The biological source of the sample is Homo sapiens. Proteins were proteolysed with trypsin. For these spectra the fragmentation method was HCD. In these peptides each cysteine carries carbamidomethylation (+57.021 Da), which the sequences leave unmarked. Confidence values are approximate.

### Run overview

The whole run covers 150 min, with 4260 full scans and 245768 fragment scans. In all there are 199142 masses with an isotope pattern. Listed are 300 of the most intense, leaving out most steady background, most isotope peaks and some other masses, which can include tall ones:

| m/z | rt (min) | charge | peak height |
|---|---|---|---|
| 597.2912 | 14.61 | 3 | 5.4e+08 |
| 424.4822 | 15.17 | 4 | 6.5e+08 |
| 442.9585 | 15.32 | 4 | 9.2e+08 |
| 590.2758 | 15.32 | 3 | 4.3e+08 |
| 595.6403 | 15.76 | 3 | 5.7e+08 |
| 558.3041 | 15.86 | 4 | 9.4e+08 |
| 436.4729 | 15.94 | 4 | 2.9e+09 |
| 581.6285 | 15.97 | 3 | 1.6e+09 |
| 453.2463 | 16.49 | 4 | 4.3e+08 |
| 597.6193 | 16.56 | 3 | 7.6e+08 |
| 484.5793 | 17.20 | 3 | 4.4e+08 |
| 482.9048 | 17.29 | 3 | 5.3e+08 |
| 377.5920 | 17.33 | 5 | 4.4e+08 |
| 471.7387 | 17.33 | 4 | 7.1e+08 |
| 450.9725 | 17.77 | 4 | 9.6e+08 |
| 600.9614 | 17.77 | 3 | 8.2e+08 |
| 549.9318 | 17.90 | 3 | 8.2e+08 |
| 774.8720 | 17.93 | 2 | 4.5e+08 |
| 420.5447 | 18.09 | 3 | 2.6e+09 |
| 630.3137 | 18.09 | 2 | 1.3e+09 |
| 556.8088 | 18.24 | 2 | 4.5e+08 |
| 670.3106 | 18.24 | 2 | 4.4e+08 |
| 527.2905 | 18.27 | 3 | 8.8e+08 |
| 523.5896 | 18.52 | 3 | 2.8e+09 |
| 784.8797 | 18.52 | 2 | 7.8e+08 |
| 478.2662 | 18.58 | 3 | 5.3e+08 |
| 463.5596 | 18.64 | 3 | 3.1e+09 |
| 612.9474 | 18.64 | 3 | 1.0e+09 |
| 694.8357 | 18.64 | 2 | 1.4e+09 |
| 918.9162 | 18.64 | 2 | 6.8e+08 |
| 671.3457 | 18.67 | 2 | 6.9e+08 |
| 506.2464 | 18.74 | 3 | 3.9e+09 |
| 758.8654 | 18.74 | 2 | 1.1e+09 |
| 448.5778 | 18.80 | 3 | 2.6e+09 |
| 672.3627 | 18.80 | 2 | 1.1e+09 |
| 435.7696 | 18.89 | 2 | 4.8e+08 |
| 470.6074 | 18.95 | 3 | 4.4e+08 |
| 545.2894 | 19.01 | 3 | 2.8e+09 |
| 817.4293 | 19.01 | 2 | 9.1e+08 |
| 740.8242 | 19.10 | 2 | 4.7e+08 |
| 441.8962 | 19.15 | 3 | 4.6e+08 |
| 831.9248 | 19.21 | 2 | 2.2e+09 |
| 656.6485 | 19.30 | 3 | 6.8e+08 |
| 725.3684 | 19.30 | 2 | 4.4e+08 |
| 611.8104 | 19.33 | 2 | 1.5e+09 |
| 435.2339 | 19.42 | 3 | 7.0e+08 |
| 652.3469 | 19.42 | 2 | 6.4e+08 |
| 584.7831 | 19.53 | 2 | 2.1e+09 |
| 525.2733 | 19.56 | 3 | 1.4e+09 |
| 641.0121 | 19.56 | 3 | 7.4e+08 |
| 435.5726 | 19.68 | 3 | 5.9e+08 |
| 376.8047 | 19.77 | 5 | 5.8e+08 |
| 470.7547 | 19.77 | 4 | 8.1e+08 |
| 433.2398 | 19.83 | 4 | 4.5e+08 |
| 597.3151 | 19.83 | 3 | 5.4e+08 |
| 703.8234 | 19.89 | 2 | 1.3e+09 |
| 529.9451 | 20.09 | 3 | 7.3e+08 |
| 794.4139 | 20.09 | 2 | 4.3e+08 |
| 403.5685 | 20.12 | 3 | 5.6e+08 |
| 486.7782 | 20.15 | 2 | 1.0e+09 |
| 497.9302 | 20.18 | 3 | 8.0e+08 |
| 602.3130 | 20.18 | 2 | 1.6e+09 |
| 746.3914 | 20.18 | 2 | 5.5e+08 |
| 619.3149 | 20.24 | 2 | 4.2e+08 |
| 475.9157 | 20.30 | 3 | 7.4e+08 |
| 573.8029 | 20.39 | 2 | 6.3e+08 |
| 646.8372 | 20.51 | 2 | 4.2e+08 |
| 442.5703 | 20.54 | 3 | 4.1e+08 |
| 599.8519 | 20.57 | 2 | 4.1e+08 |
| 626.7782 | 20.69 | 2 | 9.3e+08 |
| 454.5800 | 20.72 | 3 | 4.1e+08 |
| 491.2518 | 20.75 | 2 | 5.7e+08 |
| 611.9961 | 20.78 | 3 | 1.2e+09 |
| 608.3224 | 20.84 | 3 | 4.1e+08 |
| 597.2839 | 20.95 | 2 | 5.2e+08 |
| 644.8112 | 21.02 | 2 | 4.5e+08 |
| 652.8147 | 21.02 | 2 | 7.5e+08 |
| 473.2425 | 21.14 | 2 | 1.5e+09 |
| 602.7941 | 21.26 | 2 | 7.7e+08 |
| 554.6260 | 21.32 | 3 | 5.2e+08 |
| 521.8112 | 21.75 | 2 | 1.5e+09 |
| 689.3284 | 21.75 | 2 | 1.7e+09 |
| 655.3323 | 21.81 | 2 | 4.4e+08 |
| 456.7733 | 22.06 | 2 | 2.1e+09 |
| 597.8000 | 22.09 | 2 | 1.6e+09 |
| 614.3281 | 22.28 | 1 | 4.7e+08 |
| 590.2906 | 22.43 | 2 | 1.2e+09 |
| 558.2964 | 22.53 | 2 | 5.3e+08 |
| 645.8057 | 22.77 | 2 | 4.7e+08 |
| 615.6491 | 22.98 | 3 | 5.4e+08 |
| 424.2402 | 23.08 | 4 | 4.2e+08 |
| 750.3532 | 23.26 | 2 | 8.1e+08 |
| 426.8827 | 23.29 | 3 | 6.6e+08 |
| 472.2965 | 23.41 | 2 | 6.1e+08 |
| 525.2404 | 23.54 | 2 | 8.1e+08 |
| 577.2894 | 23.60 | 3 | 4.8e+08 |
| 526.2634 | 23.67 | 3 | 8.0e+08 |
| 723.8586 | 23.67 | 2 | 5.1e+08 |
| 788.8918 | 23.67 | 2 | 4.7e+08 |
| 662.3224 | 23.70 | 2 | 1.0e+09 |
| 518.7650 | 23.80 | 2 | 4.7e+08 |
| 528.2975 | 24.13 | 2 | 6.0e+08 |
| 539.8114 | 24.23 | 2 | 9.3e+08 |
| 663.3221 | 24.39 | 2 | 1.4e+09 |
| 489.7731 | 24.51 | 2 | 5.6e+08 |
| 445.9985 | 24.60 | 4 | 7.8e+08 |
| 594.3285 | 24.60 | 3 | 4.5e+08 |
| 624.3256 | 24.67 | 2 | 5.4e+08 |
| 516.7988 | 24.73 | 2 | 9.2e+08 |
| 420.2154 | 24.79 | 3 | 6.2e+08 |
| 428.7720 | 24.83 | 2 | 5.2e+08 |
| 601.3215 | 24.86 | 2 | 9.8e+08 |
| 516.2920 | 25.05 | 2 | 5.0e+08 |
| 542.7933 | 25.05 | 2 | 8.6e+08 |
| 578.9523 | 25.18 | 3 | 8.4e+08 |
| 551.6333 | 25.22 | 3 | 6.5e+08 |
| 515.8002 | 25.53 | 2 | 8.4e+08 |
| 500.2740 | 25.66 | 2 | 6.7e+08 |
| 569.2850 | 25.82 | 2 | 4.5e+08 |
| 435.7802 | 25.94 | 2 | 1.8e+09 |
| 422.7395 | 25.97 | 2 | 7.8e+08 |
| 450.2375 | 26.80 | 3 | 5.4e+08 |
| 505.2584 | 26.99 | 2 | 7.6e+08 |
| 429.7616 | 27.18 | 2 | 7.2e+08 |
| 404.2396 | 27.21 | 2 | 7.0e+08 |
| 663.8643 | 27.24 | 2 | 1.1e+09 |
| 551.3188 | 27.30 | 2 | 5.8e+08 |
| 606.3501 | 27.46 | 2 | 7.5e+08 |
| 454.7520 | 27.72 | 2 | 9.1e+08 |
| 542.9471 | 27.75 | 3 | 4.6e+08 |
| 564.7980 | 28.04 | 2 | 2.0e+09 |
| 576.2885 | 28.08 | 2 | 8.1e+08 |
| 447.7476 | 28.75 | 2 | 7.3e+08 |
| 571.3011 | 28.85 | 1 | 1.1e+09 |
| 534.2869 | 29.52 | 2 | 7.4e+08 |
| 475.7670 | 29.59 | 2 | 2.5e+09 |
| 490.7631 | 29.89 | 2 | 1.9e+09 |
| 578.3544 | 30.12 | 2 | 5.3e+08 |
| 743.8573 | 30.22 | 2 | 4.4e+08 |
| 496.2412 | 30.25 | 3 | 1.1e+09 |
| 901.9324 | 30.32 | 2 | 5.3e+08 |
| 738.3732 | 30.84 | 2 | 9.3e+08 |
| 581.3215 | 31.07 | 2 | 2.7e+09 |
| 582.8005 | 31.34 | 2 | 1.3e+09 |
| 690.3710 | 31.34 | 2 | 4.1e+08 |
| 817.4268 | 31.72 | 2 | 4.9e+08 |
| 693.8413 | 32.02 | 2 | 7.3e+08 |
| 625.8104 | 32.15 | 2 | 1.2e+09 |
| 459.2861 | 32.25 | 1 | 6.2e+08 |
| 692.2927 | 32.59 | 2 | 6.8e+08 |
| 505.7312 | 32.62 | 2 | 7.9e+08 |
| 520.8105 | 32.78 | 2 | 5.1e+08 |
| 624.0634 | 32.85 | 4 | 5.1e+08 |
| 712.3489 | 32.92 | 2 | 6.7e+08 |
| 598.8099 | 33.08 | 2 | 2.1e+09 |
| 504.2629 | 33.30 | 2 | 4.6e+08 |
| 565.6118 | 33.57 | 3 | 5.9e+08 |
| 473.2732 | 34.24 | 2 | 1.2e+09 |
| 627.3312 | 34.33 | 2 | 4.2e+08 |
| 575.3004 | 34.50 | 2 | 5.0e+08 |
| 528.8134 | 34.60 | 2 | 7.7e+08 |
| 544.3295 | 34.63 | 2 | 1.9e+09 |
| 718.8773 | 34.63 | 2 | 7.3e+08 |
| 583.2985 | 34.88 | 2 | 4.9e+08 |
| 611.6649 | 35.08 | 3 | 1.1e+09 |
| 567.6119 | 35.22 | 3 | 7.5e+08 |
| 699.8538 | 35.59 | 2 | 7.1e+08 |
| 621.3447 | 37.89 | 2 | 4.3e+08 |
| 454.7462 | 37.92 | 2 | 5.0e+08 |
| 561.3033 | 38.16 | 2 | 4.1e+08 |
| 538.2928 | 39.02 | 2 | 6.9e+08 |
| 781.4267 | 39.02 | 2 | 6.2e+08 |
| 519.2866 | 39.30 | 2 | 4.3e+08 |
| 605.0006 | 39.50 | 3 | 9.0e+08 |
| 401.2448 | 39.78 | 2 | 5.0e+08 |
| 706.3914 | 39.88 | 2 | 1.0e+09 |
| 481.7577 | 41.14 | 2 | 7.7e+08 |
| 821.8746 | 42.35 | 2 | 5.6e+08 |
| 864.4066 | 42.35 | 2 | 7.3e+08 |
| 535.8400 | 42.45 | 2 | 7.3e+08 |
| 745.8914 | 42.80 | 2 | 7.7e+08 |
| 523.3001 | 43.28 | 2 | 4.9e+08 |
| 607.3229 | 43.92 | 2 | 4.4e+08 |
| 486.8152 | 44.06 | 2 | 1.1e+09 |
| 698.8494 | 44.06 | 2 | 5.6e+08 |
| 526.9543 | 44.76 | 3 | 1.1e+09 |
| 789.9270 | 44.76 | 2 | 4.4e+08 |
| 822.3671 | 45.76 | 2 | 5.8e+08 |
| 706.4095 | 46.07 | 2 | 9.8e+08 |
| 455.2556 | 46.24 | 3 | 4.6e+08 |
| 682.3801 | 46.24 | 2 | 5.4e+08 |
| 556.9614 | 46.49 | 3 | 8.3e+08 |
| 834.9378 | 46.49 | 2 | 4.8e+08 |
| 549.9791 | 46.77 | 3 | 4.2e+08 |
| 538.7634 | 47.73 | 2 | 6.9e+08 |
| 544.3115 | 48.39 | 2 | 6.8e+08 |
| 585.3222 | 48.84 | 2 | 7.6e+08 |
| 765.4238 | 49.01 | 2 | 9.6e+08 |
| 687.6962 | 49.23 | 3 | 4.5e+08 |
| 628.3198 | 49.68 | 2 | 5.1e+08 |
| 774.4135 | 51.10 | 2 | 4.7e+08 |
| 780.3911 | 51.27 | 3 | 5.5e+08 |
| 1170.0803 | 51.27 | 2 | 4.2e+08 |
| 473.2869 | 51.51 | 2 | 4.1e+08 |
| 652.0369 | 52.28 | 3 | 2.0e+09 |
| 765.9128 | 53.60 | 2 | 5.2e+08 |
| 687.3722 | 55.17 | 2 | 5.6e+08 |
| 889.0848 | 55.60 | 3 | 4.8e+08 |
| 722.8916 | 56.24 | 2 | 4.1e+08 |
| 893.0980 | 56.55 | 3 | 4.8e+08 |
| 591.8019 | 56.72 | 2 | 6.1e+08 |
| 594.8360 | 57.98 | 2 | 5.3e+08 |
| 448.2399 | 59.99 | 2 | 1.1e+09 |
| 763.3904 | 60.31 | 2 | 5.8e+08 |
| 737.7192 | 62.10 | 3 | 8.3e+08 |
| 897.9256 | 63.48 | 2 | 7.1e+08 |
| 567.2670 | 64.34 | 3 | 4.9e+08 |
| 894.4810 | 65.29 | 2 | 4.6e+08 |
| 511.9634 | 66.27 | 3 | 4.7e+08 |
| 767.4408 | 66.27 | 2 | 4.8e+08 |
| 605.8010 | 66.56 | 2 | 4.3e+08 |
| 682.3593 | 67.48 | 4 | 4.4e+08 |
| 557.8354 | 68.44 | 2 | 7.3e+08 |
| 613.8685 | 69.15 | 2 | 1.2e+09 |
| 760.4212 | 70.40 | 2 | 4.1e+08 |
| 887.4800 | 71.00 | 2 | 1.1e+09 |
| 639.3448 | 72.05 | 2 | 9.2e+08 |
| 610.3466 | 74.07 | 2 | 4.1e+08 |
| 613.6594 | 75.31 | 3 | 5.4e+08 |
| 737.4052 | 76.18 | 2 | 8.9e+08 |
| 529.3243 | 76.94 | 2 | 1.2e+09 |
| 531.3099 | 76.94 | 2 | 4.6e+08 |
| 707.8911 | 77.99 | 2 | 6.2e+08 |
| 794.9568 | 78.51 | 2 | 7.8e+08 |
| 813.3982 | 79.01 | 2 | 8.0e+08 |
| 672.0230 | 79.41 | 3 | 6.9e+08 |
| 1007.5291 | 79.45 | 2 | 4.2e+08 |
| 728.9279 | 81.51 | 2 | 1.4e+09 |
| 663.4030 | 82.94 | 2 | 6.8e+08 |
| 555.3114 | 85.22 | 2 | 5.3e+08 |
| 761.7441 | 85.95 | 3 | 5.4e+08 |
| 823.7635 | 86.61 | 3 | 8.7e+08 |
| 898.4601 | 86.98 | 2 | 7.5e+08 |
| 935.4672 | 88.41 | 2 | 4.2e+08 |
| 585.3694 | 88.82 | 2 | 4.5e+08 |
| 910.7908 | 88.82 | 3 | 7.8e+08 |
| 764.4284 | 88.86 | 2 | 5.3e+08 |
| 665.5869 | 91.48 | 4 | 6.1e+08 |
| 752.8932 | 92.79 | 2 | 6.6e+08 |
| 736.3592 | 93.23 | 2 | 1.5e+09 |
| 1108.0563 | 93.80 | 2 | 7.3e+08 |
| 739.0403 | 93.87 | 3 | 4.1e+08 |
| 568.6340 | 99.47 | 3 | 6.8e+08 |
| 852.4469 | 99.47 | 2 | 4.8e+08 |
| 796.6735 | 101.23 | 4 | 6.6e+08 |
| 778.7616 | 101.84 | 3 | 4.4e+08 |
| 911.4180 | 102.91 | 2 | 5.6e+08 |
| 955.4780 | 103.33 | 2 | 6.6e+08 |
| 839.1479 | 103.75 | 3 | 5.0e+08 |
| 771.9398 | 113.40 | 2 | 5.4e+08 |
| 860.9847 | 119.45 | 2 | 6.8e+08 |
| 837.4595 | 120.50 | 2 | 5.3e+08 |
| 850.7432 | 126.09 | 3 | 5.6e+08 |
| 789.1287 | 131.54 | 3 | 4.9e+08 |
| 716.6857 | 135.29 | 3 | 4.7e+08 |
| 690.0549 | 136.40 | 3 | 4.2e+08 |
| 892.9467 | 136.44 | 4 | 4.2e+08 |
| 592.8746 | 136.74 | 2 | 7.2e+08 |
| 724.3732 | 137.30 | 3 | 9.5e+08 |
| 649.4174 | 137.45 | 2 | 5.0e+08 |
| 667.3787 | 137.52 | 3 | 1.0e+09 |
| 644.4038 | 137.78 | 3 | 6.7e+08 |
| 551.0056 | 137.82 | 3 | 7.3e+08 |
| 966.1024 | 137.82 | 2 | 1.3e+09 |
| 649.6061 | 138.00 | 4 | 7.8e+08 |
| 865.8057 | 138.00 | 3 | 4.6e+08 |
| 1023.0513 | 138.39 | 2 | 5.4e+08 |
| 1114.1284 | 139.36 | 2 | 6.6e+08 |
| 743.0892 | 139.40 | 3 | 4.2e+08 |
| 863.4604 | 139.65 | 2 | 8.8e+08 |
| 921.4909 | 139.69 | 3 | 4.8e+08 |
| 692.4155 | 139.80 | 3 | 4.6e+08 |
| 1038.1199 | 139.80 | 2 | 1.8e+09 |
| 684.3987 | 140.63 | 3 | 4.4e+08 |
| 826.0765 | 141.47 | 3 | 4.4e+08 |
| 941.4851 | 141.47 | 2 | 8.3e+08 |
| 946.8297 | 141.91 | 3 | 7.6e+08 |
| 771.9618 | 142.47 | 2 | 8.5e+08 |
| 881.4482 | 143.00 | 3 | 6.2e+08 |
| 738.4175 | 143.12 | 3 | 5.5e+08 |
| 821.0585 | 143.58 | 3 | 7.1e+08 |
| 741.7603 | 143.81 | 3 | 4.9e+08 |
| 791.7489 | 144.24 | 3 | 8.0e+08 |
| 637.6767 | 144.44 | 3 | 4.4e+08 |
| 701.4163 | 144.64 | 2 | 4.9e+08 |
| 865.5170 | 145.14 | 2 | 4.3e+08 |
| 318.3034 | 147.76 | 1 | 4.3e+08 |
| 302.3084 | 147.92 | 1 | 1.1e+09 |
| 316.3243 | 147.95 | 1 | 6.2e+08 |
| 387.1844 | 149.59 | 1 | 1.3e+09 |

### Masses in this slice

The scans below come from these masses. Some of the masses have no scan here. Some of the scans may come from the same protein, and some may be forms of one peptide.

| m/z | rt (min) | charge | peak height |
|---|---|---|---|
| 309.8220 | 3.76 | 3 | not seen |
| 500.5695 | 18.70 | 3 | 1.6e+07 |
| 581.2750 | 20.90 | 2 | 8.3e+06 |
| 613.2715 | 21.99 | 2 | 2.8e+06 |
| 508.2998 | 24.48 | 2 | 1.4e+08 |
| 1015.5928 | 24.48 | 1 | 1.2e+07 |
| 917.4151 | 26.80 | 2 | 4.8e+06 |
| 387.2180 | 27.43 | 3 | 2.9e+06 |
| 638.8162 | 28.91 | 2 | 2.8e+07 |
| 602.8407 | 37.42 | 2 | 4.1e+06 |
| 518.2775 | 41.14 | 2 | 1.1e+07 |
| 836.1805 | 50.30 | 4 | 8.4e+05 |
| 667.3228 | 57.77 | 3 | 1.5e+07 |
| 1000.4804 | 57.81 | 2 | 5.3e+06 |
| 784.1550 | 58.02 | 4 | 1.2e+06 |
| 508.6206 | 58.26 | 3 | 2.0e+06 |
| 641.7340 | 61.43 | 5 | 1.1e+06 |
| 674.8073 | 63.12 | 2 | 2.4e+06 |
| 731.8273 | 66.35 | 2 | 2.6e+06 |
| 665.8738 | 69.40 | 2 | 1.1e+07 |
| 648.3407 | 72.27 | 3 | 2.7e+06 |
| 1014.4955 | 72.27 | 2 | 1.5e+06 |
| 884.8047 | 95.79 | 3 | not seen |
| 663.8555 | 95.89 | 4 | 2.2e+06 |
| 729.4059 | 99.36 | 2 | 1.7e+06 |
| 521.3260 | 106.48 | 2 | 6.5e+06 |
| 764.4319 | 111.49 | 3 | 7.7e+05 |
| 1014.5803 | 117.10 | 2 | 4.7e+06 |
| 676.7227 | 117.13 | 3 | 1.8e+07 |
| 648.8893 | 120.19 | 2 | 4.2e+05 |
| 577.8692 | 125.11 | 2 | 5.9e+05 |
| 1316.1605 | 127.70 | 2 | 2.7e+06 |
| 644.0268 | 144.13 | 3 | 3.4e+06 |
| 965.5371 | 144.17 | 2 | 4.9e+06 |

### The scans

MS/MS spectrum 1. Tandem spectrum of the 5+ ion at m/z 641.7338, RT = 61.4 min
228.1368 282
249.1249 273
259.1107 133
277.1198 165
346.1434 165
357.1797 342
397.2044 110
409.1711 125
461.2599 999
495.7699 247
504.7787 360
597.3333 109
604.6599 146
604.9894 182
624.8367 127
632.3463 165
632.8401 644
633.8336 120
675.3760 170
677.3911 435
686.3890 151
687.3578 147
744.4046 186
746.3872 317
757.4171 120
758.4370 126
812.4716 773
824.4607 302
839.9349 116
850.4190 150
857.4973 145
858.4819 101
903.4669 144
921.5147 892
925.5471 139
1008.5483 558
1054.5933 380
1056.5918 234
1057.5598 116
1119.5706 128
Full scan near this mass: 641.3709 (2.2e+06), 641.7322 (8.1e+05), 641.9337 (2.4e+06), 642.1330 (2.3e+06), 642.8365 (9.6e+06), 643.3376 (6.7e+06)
Interpretation: no confident match

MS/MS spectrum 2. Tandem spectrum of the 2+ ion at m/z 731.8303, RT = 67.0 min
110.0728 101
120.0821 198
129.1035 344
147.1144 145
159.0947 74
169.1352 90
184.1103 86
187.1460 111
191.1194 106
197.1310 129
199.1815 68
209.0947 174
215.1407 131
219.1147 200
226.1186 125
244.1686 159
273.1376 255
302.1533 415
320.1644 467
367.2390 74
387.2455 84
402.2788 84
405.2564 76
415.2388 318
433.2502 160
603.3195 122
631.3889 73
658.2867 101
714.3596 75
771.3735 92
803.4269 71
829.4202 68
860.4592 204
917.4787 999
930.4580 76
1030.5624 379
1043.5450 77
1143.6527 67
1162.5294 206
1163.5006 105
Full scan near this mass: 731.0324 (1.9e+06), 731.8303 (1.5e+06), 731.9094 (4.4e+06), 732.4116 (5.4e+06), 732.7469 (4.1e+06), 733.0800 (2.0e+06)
Interpretation: NWPSDEMPDFPK - 90%
Labelled peaks:
F immonium	120.0821
y1-H2O+	129.1035
y1+	147.1144
W immonium	159.0947
y2+	244.1686
a2+	273.1376
y5+	603.3195
y10+	1162.5294

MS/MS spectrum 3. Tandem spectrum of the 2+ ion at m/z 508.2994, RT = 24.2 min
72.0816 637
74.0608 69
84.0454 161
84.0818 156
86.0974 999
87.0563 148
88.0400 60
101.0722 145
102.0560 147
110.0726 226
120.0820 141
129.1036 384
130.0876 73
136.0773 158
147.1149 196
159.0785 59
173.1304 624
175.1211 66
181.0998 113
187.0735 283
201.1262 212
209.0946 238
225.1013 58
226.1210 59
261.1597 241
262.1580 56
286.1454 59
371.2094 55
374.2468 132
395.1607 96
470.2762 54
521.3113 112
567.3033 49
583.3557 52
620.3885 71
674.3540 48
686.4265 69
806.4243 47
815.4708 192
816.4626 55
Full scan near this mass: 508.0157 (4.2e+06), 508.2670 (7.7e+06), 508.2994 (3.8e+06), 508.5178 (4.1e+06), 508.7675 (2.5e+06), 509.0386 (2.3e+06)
Interpretation: TVEALQNLK - 98%
Labelled peaks:
V immonium	72.0816
a1+	74.0608
E-H2O immonium	84.0454
K-NH3 immonium	84.0818
L/I immonium	86.0974
N immonium	87.0563
Q immonium	101.0722
E immonium	102.0560
y1-H2O+	129.1036
y1-NH3+	130.0876
y1+	147.1149
a2+	173.1304
b2+	201.1262
y3+	374.2468
y6+	686.4265
y7+	815.4708

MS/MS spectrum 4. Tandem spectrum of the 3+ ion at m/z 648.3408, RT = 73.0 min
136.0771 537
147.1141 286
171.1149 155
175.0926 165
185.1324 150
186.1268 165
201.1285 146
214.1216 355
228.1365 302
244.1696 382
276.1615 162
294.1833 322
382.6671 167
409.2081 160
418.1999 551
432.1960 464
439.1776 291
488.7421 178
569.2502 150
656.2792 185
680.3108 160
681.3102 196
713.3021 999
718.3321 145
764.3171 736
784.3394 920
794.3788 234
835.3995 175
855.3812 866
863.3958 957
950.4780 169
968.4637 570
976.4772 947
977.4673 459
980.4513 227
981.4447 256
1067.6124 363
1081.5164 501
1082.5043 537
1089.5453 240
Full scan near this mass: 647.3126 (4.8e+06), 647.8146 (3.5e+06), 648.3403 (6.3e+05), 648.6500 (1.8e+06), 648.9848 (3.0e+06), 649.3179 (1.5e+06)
Interpretation: unassigned

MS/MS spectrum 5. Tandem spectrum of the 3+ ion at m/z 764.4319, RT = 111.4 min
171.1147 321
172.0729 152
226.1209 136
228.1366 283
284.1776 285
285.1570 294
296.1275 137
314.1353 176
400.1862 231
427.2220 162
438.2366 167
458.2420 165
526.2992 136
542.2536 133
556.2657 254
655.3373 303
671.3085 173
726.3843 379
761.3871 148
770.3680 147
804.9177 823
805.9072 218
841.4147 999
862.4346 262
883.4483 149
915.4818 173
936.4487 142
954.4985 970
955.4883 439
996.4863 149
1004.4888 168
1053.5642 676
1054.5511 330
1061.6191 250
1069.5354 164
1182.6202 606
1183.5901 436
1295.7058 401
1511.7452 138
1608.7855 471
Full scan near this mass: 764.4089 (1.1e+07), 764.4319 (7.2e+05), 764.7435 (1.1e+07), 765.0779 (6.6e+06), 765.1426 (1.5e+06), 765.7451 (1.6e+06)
Interpretation: GEEQALAAAVLGLLCVQLGPGPK - 45%; alternatively other - 55%
Labelled peaks:
y5++	228.1366
y5-NH3+	438.2366
b8+	770.3680
b9+	841.4147
y9+	955.4883
b11+	1053.5642

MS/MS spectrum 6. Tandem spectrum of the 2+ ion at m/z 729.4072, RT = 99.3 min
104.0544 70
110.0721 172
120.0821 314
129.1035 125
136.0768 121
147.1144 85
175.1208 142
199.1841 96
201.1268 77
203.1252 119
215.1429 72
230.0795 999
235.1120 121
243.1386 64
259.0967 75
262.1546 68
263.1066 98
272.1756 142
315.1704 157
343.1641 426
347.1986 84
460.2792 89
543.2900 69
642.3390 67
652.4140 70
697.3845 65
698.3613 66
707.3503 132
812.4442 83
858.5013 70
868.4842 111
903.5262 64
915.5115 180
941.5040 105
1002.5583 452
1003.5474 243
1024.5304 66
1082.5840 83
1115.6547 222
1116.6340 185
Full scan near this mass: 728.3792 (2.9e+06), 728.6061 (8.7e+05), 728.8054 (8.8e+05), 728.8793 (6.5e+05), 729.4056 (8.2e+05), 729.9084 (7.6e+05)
Interpretation: DNIISGGLEVLAEK - 99%
Labelled peaks:
y1-H2O+	129.1035
y1+	147.1144
int IS	201.1268
int LE-CO	215.1429
b2+	230.0795
int LE	243.1386
a3+	315.1704
b3+	343.1641
y3+	347.1986
y4+	460.2792
y8+	858.5013
y10+	1002.5583

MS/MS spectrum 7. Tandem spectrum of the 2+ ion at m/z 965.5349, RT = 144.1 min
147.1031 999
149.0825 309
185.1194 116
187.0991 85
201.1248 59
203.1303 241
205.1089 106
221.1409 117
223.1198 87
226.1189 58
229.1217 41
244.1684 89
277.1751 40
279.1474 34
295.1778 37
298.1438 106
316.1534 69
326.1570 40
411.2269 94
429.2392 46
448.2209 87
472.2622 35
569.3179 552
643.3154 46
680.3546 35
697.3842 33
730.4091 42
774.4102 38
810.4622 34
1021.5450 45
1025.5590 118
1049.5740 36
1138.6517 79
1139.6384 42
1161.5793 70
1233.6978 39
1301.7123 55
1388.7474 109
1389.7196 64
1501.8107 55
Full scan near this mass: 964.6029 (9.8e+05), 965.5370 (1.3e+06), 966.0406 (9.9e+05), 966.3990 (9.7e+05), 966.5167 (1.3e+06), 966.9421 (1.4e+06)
Interpretation: DLSILSYLSQLQPPMPK - 99%
Labelled peaks:
a2+	201.1248
b2+	229.1217
y2+	244.1684
b3-H2O+	298.1438
b3+	316.1534
int PPM	326.1570
b4-H2O+	411.2269
b4+	429.2392
y4+	472.2622
y5+	569.3179
y6-NH3+	680.3546
y6+	697.3842
b7-H2O+	774.4102
y7+	810.4622
y9+	1025.5590
y10+	1138.6517
b11+	1233.6978
y11+	1301.7123
y12+	1388.7474
y13+	1501.8107

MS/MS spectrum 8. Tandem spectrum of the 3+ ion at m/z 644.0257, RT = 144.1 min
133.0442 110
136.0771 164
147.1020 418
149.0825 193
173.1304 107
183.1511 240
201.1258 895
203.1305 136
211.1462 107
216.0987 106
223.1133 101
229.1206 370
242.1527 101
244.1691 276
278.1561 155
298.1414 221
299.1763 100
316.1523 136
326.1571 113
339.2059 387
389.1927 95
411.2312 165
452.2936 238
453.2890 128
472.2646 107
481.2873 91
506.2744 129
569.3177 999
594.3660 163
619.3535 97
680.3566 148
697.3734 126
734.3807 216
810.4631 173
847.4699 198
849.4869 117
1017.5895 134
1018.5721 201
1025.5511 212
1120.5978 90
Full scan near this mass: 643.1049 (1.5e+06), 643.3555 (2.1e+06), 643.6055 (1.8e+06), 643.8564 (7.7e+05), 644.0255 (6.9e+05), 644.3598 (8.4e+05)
Same neutral mass as scan 7, in a different charge state and at about the same time. Recurring here: that scan's b2+, b3+, y2+, y4+, y5+, y6+, y7+ and y9+.
Interpretation: DLSILSYLSQLQPPMPK - 99%
Labelled peaks:
Y immonium	136.0771
a2+	201.1258
int SQ	216.0987
b2+	229.1206
int QL	242.1527
y2+	244.1691
b3-H2O+	298.1414
b3+	316.1523
int PPM	326.1571
int LQP	339.2059
b4-H2O+	411.2312
y4+	472.2646
y5+	569.3177
y6-NH3+	680.3566
y6+	697.3734
y7+	810.4631
y9+	1025.5511
b10+	1120.5978

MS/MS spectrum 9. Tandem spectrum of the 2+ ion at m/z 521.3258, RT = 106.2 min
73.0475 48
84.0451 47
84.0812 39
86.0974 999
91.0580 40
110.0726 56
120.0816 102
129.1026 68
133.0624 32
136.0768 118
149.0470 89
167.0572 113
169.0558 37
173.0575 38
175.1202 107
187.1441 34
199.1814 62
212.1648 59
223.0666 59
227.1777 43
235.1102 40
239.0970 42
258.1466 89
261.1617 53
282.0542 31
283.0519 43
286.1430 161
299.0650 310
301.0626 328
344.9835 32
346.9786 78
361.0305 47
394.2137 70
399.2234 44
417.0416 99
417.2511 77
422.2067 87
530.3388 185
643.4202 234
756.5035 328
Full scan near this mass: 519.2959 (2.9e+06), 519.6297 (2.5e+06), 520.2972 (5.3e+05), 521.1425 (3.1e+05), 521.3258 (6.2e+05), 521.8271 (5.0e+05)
Interpretation: DGILLLIER - 99%
Labelled peaks:
E-H2O immonium	84.0451
L/I immonium	86.0974
b2+	173.0575
y1+	175.1202
int IL-CO	199.1814
int IL	227.1777
a3+	258.1466
b3+	286.1430
b4+	399.2234
y3+	417.2511
y4+	530.3388
y5+	643.4202
y6+	756.5035

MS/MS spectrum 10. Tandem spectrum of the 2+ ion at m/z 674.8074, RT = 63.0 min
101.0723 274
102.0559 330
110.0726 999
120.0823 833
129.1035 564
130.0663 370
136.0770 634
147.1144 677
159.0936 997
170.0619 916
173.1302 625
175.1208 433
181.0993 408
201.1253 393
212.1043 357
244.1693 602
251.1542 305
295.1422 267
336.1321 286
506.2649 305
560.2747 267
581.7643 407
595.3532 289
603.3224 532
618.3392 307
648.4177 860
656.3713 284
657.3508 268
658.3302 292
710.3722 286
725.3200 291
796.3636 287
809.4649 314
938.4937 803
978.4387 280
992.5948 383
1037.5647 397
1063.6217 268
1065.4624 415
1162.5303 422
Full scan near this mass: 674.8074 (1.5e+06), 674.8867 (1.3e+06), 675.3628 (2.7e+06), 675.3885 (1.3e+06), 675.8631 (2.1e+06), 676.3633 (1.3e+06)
Against scan 2, the neutral mass is about 114.05 Da lighter. The peaks in common include that scan's y1+, y2+, y5+ and y10+.
Interpretation: WPSDEMPDFPK - 99%
Labelled peaks:
E immonium	102.0559
F immonium	120.0823
y1-H2O+	129.1035
y1+	147.1144
W immonium	159.0936
y2+	244.1693
y4+	506.2649
y10++	581.7643
y5+	603.3224
y8+	978.4387
y9+	1065.4624
y10+	1162.5303

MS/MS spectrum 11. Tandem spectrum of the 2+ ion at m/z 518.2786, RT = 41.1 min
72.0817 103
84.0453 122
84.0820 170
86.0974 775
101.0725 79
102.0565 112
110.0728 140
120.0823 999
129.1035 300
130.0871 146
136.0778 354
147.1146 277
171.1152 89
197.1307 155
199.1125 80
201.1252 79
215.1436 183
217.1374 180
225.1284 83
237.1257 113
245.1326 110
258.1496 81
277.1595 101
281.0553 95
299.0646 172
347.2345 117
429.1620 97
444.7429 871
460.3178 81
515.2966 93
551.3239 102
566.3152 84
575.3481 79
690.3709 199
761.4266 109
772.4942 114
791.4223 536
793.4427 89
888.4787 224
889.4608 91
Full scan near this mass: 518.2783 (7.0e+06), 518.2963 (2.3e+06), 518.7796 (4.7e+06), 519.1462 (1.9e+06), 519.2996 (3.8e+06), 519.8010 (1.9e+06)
Interpretation: FPTDDISLK - 99%
Labelled peaks:
K-NH3 immonium	84.0820
L/I immonium	86.0974
F immonium	120.0823
y1-H2O+	129.1035
y1-NH3+	130.0871
y1+	147.1146
int IS	201.1252
a2+	217.1374
b2+	245.1326
y3+	347.2345
y8++	444.7429
y4+	460.3178
y5+	575.3481
y6+	690.3709
y7+	791.4223
y8+	888.4787

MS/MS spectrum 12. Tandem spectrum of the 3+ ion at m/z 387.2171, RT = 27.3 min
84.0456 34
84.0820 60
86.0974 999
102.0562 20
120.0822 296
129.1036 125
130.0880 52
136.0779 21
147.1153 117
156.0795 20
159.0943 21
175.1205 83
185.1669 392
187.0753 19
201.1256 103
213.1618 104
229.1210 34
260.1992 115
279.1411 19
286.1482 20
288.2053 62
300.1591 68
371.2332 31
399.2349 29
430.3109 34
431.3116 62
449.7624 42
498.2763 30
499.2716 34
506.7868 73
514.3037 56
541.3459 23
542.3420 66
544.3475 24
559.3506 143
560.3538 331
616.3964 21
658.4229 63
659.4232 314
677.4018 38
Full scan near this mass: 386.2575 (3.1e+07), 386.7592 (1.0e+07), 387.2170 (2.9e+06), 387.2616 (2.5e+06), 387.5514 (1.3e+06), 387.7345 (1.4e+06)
Interpretation: FNLRDPELR - 80%; alternatively other - 20%
Labelled peaks:
E-H2O immonium	84.0456
L/I immonium	86.0974
E immonium	102.0562
F immonium	120.0822
y1+	175.1205
y2+	288.2053
y3-H2O+	399.2349
y7++	449.7624
y8-NH3++	498.2763
y8++	506.7868
y4+	514.3037

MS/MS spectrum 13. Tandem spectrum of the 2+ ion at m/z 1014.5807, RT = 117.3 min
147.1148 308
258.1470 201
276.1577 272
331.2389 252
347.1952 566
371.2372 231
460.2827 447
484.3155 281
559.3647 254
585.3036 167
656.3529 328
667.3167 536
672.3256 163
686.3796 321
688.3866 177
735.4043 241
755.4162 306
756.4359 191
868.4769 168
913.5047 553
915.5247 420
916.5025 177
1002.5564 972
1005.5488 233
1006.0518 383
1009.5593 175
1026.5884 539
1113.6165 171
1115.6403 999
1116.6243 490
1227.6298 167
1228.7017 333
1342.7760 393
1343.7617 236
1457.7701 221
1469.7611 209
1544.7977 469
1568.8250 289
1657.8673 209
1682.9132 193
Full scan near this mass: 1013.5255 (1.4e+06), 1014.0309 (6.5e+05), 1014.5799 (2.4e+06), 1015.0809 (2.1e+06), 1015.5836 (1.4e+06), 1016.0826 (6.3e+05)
Against scan 6, this peptide measures about 570.35 Da heavier. The peaks in common include scan 6's y1+, y3+, y4+ and y10+. Moved by the same mass: that scan's b3+ to 913.5047 (b8+ here).
Interpretation: KLELSDNIISGGLEVLAEK - 99%
Labelled peaks:
y1+	147.1148
y2-H2O+	258.1470
y2+	276.1577
y3+	347.1952
b3+	371.2372
y4+	460.2827
b4+	484.3155
b6+	686.3796
y6+	688.3866
b14++	735.4043
b17-NH3++	868.4769
b8+	913.5047
y9+	915.5247
y10+	1002.5564
p-H2O++	1005.5488
p-NH3++	1006.0518
b9-NH3+	1009.5593
b9+	1026.5884
b10+	1113.6165
y11+	1115.6403
y12+	1228.7017
y13+	1342.7760
y14+	1457.7701
b14+	1469.7611
y15+	1544.7977
b15+	1568.8250

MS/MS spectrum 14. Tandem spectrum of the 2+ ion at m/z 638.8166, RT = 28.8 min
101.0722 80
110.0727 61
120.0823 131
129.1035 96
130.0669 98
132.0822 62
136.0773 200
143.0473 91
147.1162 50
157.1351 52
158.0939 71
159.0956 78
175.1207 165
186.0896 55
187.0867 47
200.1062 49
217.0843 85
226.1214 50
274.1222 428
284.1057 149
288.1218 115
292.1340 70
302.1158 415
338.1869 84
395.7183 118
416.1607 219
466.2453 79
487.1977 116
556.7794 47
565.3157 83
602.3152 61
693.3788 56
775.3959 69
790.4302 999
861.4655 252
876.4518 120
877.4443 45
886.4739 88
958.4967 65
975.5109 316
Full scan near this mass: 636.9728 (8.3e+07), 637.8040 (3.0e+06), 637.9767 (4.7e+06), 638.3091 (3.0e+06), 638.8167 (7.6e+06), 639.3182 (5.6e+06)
Interpretation: DWNAPQVQYR - 99%
Labelled peaks:
Q immonium	101.0722
Y immonium	136.0773
y1-NH3+	158.0939
W immonium	159.0956
y1+	175.1207
int NA	186.0896
int PQ	226.1214
a2+	274.1222
b2-H2O+	284.1057
int QY	292.1340
b2+	302.1158
y2+	338.1869
y6++	395.7183
b3+	416.1607
y3+	466.2453
b4+	487.1977
y4+	565.3157
y5+	693.3788
y6+	790.4302
y7+	861.4655
y8+	975.5109

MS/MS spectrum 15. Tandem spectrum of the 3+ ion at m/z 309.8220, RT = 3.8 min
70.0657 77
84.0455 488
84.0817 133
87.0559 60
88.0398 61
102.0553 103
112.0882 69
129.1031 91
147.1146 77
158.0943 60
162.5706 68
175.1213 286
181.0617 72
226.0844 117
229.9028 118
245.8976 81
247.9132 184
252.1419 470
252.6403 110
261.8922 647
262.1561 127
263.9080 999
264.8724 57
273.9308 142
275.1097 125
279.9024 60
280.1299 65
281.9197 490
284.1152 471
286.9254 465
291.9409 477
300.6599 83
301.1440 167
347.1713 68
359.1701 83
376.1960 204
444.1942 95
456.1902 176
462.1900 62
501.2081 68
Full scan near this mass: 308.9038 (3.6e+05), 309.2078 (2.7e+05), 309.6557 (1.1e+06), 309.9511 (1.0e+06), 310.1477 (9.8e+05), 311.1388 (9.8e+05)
Interpretation: no peptide assigned

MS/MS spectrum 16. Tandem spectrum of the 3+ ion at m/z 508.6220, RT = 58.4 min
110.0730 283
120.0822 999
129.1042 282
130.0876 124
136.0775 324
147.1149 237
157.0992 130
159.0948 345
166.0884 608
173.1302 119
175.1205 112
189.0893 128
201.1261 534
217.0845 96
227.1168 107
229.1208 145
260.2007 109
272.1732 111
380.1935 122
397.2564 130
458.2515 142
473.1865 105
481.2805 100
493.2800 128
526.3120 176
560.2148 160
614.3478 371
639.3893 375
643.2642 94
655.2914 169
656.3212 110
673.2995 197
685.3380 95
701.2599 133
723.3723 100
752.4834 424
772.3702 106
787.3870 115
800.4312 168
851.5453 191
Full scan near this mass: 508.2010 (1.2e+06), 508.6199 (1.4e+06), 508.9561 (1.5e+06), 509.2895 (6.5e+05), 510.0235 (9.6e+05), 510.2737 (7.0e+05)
Interpretation: SPQCSIVLLEHLK - 99%
Labelled peaks:
H immonium	110.0730
y1-H2O+	129.1042
y1-NH3+	130.0876
y1+	147.1149
a2+	157.0992
y2+	260.2007
y3+	397.2564
b4+	473.1865
int LLEH	493.2800
y4+	526.3120
b5+	560.2148
y5+	639.3893
b6-H2O+	655.2914
b6+	673.2995
int PQCSIV	685.3380
y6+	752.4834
b7+	772.3702
y7+	851.5453

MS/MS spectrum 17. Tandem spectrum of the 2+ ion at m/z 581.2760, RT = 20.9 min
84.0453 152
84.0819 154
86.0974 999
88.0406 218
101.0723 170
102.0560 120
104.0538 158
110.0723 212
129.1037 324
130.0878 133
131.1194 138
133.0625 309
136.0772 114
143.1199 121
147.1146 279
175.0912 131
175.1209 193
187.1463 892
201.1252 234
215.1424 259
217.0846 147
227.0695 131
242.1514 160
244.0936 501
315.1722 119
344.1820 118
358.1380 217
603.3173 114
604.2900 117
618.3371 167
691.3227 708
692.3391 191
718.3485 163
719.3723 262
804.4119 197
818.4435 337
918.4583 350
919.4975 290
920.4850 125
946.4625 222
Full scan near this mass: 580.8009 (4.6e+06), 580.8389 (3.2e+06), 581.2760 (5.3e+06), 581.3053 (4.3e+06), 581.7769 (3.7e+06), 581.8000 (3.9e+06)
Interpretation: DQNISENWR - 99%
Labelled peaks:
E-H2O immonium	84.0453
L/I immonium	86.0974
a1+	88.0406
Q immonium	101.0723
E immonium	102.0560
y1+	175.1209
b2-NH3+	227.0695
b2+	244.0936
int NIS	315.1722
y2-NH3+	344.1820
b3+	358.1380
y4+	604.2900
y5+	691.3227
y6+	804.4119
y7+	918.4583

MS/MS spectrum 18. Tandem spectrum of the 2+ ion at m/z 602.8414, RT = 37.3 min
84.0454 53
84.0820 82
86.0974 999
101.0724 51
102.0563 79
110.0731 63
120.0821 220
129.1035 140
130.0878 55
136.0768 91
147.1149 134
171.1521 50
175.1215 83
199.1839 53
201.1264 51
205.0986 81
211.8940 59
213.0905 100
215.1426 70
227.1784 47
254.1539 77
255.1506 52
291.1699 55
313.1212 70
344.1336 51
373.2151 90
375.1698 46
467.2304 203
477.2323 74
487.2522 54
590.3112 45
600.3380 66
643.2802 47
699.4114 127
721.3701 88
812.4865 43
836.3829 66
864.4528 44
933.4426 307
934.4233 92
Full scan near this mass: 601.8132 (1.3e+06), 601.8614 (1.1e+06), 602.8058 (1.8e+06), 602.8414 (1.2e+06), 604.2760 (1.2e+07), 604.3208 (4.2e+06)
Interpretation: FGSTIVINPEK - 99%
Labelled peaks:
E-H2O immonium	84.0454
K-NH3 immonium	84.0820
L/I immonium	86.0974
E immonium	102.0563
F immonium	120.0821
y1-H2O+	129.1035
y1-NH3+	130.0878
y1+	147.1149
b2+	205.0986
int TI	215.1426
y3+	373.2151
b4-H2O+	375.1698
y4+	487.2522
y5+	600.3380
y6+	699.4114
y7+	812.4865

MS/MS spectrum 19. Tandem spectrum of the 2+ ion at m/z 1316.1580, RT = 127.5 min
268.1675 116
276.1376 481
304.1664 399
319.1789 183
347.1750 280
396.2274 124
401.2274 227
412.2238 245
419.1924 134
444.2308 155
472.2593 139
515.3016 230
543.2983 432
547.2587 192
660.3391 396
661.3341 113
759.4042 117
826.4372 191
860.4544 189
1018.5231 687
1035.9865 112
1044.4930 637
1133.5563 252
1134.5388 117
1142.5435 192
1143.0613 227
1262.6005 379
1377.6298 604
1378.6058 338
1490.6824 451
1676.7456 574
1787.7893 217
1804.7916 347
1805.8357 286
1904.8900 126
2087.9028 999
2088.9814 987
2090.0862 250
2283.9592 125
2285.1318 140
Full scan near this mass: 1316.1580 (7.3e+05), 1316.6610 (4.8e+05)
Interpretation: AFGAPVPSVQ(+0.98)WLDEDGTTVLQDER - 85%; alternatively other - 15%
Labelled peaks:
int APV	268.1675
b3+	276.1376
y2+	304.1664
a4+	319.1789
b4+	347.1750
y3+	419.1924
b5+	444.2308
a6+	515.3016
b6+	543.2983
y4+	547.2587
y5+	660.3391
y6+	759.4042
y7+	860.4544
y9+	1018.5231
y18-H2O++	1035.9865
y10+	1133.5563
y20-NH3++	1134.5388
y20++	1143.0613
y11+	1262.6005
y12+	1377.6298
y15+	1805.8357
y16+	1904.8900
y18+	2088.9814
y20+	2285.1318

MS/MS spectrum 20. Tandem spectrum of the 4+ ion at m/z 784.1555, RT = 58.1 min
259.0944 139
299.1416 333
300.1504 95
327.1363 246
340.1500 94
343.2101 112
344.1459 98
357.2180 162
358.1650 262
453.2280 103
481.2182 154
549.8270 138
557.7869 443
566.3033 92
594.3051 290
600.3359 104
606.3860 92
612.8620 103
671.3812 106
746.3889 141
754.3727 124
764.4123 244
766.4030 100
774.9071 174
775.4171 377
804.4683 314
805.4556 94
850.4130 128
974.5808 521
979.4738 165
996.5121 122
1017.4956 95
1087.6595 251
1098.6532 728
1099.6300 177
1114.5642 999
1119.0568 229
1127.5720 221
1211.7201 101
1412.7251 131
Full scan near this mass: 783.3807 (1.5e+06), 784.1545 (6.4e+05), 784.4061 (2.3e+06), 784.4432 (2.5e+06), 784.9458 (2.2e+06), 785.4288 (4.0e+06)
Interpretation: YYVTVEAAPYWLHKPQSHLYGPGETAR - 30%; alternatively other - 70%
Labelled peaks:
a2+	299.1416
b2+	327.1363
y11++	594.3051
y19+++	746.3889
y8+	850.4130
b17++	1017.4956
y19++	1119.0568
y13+	1412.7251

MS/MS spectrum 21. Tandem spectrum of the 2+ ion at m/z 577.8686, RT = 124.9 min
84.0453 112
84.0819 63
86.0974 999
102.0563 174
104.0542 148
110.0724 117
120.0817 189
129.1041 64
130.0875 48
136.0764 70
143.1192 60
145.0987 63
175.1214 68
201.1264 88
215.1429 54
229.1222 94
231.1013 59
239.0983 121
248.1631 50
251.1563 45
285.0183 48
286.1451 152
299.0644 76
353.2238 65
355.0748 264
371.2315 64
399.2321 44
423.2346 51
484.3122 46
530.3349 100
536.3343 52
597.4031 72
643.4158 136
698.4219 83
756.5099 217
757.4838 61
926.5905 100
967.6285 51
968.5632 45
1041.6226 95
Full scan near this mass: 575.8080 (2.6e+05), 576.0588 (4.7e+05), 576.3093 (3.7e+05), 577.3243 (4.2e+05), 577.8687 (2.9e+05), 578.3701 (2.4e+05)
Against scan 9, this peptide measures about 113.09 Da heavier. The peaks in common include scan 9's y1+, y4+, y5+ and y6+. Shifted by that mass: scan 9's b2+ to 286.1451 (b3+ here).
Interpretation: IDGILLLIER - 99%
Labelled peaks:
E-H2O immonium	84.0453
L/I immonium	86.0974
E immonium	102.0563
y1+	175.1214
a2+	201.1264
b2+	229.1222
b3+	286.1451
y3-H2O+	399.2321
y4+	530.3349
y5+	643.4158
y6+	756.5099
y8+	926.5905
y9+	1041.6226

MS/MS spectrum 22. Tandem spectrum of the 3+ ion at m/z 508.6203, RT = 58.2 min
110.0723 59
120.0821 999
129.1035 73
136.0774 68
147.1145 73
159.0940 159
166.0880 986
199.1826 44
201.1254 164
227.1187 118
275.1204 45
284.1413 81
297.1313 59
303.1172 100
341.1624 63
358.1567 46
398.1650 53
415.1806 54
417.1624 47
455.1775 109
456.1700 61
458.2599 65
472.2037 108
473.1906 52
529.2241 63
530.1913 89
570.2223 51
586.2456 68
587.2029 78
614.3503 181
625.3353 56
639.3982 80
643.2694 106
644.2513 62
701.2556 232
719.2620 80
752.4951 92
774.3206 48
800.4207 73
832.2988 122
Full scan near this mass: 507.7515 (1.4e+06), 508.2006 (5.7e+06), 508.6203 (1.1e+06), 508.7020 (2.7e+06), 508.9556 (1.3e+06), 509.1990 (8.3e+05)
Interpretation: SPQCSIVLLEHLK - 35%; alternatively other - 65%
Labelled peaks:
H immonium	110.0723
y1-H2O+	129.1035
y1+	147.1145
b4-H2O+	455.1775
b4+	473.1906

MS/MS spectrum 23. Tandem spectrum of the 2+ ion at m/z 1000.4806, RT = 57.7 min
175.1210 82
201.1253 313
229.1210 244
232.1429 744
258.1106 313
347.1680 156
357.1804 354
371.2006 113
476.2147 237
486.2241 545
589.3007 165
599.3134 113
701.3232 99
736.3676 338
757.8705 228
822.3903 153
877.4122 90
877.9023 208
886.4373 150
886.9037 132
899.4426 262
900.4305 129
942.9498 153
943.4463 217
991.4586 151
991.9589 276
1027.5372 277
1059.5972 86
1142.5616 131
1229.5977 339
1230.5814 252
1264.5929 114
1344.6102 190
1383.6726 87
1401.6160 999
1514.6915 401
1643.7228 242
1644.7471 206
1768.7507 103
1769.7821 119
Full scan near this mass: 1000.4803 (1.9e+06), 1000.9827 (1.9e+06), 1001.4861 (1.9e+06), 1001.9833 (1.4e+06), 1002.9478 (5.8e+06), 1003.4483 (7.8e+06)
Interpretation: DLQELGDSDKYFIEDGR - 99%
Labelled peaks:
y1+	175.1210
a2+	201.1253
b2+	229.1210
y2+	232.1429
int QE	258.1106
y3+	347.1680
b3+	357.1804
y4+	476.2147
b4+	486.2241
y5+	589.3007
b5+	599.3134
y12++	701.3232
y6+	736.3676
y13++	757.8705
y14++	822.3903
y15-H2O++	877.4122
y15-NH3++	877.9023
y15++	886.4373
y7+	899.4426
y16++	942.9498
y16++ M+1	943.4463
p-H2O++	991.4586
p-NH3++	991.9589
y8+	1027.5372
y9+	1142.5616
y10+	1229.5977
b11+	1264.5929
y11+	1344.6102
y12+	1401.6160

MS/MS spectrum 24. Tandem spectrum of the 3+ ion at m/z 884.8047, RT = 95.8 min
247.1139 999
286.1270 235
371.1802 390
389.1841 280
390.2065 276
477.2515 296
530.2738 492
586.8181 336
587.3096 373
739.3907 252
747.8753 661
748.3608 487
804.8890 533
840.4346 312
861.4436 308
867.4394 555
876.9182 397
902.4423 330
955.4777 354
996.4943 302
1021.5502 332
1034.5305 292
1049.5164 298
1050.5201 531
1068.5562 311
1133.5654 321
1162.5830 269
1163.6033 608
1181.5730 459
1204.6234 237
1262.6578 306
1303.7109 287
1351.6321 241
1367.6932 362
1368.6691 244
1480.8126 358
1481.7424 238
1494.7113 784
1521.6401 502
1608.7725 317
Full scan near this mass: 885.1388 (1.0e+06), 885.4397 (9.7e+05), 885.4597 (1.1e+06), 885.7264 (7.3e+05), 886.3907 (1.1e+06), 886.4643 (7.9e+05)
Interpretation: ITHSDVAPTHILYAVNASWVGLCK - 90%
Labelled peaks:
y4+	477.2515
b10++	530.2738
b11++	586.8181
y8-H2O+	902.4423
y9+	1034.5305
y10+	1133.5654
y11+	1204.6234
y12+	1367.6932

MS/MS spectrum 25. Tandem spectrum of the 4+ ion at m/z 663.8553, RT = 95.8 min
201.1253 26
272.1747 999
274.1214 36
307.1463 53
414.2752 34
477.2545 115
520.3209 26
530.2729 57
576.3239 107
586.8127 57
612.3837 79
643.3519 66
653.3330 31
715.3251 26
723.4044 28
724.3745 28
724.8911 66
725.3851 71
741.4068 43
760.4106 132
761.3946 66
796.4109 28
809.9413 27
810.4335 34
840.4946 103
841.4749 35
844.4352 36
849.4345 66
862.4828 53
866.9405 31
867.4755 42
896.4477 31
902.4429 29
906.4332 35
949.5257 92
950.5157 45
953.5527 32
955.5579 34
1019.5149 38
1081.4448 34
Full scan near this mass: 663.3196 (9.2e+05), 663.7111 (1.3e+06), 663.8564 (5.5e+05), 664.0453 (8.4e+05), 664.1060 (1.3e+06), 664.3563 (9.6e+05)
The same neutral mass as scan 24, in a different charge state and at about the same time. Shared peaks include that scan's b10++, b11++ and y4+.
Interpretation: ITHSDVAPTHILYAVNASWVGLCK - 99%
Labelled peaks:
y2+	307.1463
y4+	477.2545
b10++	530.2729
y5+	576.3239
b11++	586.8127
b12++	643.3519
b6+	653.3330
b7+	724.3745
b13++	724.8911
b14++	760.4106
b15++	809.9413
y7+	849.4345

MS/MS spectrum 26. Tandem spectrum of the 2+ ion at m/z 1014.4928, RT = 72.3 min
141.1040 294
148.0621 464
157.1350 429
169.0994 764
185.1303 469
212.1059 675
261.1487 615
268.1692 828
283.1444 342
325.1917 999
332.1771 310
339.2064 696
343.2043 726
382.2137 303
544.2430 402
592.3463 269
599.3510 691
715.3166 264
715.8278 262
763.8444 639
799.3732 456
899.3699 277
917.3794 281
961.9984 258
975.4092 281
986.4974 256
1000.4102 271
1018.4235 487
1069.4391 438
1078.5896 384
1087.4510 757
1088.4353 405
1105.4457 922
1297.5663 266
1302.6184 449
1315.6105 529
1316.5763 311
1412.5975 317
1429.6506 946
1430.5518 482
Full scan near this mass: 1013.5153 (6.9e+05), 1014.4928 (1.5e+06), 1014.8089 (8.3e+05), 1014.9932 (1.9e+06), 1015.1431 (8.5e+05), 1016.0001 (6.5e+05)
Interpretation: EAAGGNDSSGATSPINPAVALE - 90%
Labelled peaks:
y1+	148.0621
y2+	261.1487
int PAV	268.1692
int NPA	283.1444
int PIN	325.1917
y3+	332.1771
int PAVA	339.2064
int NPAV	382.2137
y6+	599.3510
b11-H2O+	899.3699
b11+	917.3794
b12-H2O+	1000.4102
b12+	1018.4235
b13-H2O+	1087.4510
b13-NH3+	1088.4353
b13+	1105.4457
b15-H2O+	1297.5663
b15+	1315.6105
b16-NH3+	1412.5975
b16+	1429.6506

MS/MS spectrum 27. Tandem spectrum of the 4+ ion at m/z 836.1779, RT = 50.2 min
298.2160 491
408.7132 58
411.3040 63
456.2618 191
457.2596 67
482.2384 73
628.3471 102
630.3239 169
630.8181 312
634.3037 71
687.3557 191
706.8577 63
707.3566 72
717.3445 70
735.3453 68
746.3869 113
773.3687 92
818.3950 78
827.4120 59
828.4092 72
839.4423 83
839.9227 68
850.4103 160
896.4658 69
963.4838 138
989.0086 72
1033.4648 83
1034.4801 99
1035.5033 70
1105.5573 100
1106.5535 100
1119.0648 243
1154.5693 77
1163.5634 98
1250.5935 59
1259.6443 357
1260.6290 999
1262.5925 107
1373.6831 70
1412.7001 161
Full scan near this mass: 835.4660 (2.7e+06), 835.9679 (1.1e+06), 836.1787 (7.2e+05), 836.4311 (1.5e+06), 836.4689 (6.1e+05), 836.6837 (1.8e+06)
Interpretation: HAYYVTVEAAPYWLHKPQSHLYGPGETAR - 90%
Labelled peaks:
b7-H2O++	408.7132
b8++	482.2384
y6+	630.3239
b5+	634.3037
y7+	687.3557
y13++	706.8577
a6+	707.3566
b6-H2O+	717.3445
b6+	735.3453
y19+++	746.3869
y15++	839.4423
y8+	850.4103
y9+	963.4838
y17++	989.0086
b9+	1034.4801
b10+	1105.5573
b10+ M+1	1106.5535
y19++	1119.0648
y20++	1154.5693
y13+	1412.7001

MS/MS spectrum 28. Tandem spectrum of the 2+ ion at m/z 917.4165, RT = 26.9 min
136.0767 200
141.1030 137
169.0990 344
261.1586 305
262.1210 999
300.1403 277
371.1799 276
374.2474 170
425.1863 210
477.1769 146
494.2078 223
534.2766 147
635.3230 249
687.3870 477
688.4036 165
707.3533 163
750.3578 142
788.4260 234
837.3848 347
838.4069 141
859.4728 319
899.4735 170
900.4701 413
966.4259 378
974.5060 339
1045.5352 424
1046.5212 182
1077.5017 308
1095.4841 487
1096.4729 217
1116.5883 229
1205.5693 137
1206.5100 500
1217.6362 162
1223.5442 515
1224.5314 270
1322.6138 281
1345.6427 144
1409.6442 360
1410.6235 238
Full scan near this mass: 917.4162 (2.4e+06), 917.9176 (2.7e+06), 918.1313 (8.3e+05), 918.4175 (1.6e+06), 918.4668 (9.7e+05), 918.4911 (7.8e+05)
Interpretation: FNYSVQEESDTCLGGK - 99%
Labelled peaks:
Y immonium	136.0767
y3+	261.1586
b2+	262.1210
y4+	374.2474
b3+	425.1863
b4-H2O+	494.2078
y5+	534.2766
y6+	635.3230
y7+	750.3578
y8+	837.3848
y9+	966.4259
y10+	1095.4841
y11-NH3+	1206.5100
y11+	1223.5442
y12+	1322.6138
y13+	1409.6442

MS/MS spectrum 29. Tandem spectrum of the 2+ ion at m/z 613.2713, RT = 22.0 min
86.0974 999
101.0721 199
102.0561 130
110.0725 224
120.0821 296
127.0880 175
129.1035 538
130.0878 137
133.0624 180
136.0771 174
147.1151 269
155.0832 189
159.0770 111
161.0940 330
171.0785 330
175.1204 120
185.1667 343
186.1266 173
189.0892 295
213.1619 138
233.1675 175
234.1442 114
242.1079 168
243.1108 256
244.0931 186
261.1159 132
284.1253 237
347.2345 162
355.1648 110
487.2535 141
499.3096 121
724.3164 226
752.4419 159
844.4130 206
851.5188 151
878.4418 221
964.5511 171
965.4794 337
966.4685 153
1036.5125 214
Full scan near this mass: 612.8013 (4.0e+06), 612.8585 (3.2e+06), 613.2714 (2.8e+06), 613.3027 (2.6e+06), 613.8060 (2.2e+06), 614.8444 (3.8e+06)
Interpretation: DGDTLSCICGK - 55%; alternatively other - 45%
Labelled peaks:
L/I immonium	86.0974
y1-H2O+	129.1035
y1-NH3+	130.0878
y1+	147.1151
y6+	724.3164

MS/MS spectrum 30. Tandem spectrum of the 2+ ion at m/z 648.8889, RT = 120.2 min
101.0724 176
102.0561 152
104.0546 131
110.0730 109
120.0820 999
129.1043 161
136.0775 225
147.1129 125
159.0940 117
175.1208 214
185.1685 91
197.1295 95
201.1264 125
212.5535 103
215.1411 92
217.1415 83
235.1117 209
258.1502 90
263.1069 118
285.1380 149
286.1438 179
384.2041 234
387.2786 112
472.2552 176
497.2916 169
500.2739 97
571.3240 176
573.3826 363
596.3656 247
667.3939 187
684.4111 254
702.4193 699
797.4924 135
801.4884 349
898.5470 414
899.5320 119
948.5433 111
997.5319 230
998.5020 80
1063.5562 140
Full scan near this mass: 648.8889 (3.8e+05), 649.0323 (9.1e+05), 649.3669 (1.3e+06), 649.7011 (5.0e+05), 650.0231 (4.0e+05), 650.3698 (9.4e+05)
Interpretation: GDLITLLVPEAR - 99%
Labelled peaks:
E immonium	102.0561
y1+	175.1208
a3+	258.1502
b3+	286.1438
y4+	472.2552
b5+	500.2739
y5+	571.3240
y6-NH3+	667.3939
y6+	684.4111
y7+	797.4924
y8+	898.5470

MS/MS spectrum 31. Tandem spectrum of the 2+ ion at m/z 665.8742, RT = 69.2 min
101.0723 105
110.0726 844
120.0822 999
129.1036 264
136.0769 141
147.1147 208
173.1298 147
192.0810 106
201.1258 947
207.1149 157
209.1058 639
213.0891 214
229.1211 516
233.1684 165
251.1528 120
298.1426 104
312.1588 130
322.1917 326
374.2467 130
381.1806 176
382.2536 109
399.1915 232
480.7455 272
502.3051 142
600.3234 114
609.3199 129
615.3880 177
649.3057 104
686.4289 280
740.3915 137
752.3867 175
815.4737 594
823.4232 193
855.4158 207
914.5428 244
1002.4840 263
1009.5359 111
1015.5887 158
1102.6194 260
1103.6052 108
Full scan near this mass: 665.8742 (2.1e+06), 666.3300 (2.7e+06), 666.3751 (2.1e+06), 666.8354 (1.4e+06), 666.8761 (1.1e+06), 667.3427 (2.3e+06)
Compared with scan 3, this peptide measures about 315.15 Da heavier. The peaks in common include scan 3's y1+, y3+, y6+ and y7+.
Interpretation: DLSTVEALQNLK - 99%
Labelled peaks:
Q immonium	101.0723
y1-H2O+	129.1036
y1+	147.1147
a2+	201.1258
b2+	229.1211
b3-H2O+	298.1426
y3+	374.2467
b4-H2O+	399.1915
y4+	502.3051
y5+	615.3880
y6+	686.4289
y7+	815.4737
y8+	914.5428
y9+	1015.5887
y10+	1102.6194

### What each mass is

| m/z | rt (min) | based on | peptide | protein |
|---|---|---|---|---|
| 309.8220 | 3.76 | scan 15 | unknown | - |
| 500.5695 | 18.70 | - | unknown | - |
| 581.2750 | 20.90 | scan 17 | DQNISENWR | ACP1 |
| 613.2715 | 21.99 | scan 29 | DGDTLSCICGK (uncertain) | ITPRIP, if the peptide is right |
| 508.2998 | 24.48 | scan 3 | TVEALQNLK | ANP32E |
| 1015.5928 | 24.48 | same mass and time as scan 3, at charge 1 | TVEALQNLK | ANP32E |
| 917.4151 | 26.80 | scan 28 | FNYSVQEESDTCLGGK | BCCIP |
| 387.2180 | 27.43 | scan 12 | FNLRDPELR (uncertain) | L1CAM, if the peptide is right |
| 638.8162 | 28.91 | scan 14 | DWNAPQVQYR | L1CAM |
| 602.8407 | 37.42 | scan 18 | FGSTIVINPEK | CUL4B |
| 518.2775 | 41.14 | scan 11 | FPTDDISLK | L1CAM |
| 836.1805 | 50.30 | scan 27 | HAYYVTVEAAPYWLHKPQSHLYGPGETAR | L1CAM |
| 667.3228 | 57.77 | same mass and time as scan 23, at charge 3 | DLQELGDSDKYFIEDGR | L1CAM |
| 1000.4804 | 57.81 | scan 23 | DLQELGDSDKYFIEDGR | L1CAM |
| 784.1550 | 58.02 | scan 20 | YYVTVEAAPYWLHKPQSHLYGPGETAR (only a guess) | L1CAM, if the peptide is right |
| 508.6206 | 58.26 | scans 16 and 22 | SPQCSIVLLEHLK | NOL9 |
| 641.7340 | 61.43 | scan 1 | unknown | - |
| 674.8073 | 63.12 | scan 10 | WPSDEMPDFPK | ARHGAP1 |
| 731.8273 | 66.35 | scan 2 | NWPSDEMPDFPK | ARHGAP1 |
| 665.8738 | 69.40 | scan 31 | DLSTVEALQNLK | ANP32E |
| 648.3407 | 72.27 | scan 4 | unknown | - |
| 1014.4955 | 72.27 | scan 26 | EAAGGNDSSGATSPINPAVALE | L1CAM |
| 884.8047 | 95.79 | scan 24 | ITHSDVAPTHILYAVNASWVGLCK | NOL9 |
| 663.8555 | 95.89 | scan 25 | ITHSDVAPTHILYAVNASWVGLCK | NOL9 |
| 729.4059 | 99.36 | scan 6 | DNIISGGLEVLAEK | ANP32E |
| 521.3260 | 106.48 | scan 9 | DGILLLIER | CUL4B (or a close relative) |
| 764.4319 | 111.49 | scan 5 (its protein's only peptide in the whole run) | GEEQALAAAVLGLLCVQLGPGPK (only a guess) | IFRD2, if the peptide is right (rests on one peptide) |
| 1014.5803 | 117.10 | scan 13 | KLELSDNIISGGLEVLAEK | ANP32E |
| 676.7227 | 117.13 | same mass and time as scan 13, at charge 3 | KLELSDNIISGGLEVLAEK | ANP32E |
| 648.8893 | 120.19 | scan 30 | GDLITLLVPEAR | BAIAP2 |
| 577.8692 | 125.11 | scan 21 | IDGILLLIER | CUL4B (or a close relative) |
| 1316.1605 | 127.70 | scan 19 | AFGAPVPSVQ(+0.98)WLDEDGTTVLQDER | L1CAM |
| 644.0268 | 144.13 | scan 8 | DLSILSYLSQLQPPMPK | NOL9 |
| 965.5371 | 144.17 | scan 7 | DLSILSYLSQLQPPMPK | NOL9 |

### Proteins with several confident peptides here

- Scans 2 and 10: 2 peptides of Rho GTPase-activating protein 1 (ARHGAP1, Q07960). These scans cover residues 32-43 of its 439 residues.
- Scans 3, 6, 13 and 31: 4 peptides of Acidic leucine-rich nuclear phosphoprotein 32 family member E (ANP32E, Q9BTT0). These scans cover residues 68-86 and 102-113 of its 268 residues.
- Scans 7, 8, 16, 24 and 25: 3 peptides of Polynucleotide 5'-hydroxyl-kinase NOL9 (NOL9, Q5SY16). These scans cover residues 216-228, 521-537 and 559-582 of its 702 residues. Scan 22 may belong here too.
- Scans 9, 18 and 21: 3 peptides of Cullin-4B (CUL4B, Q13620). These scans cover residues 347-356 and 501-511 of its 913 residues. 2 of the peptides could also come from a close relative.
- Scans 11, 14, 19, 23, 26 and 27: 6 peptides of Neural cell adhesion molecule L1 (L1CAM, P32004). These scans cover residues 48-56, 323-351, 450-473, 559-575, 742-751 and 1236-1257 of its 1257 residues. Scans 12 and 20 may belong here too.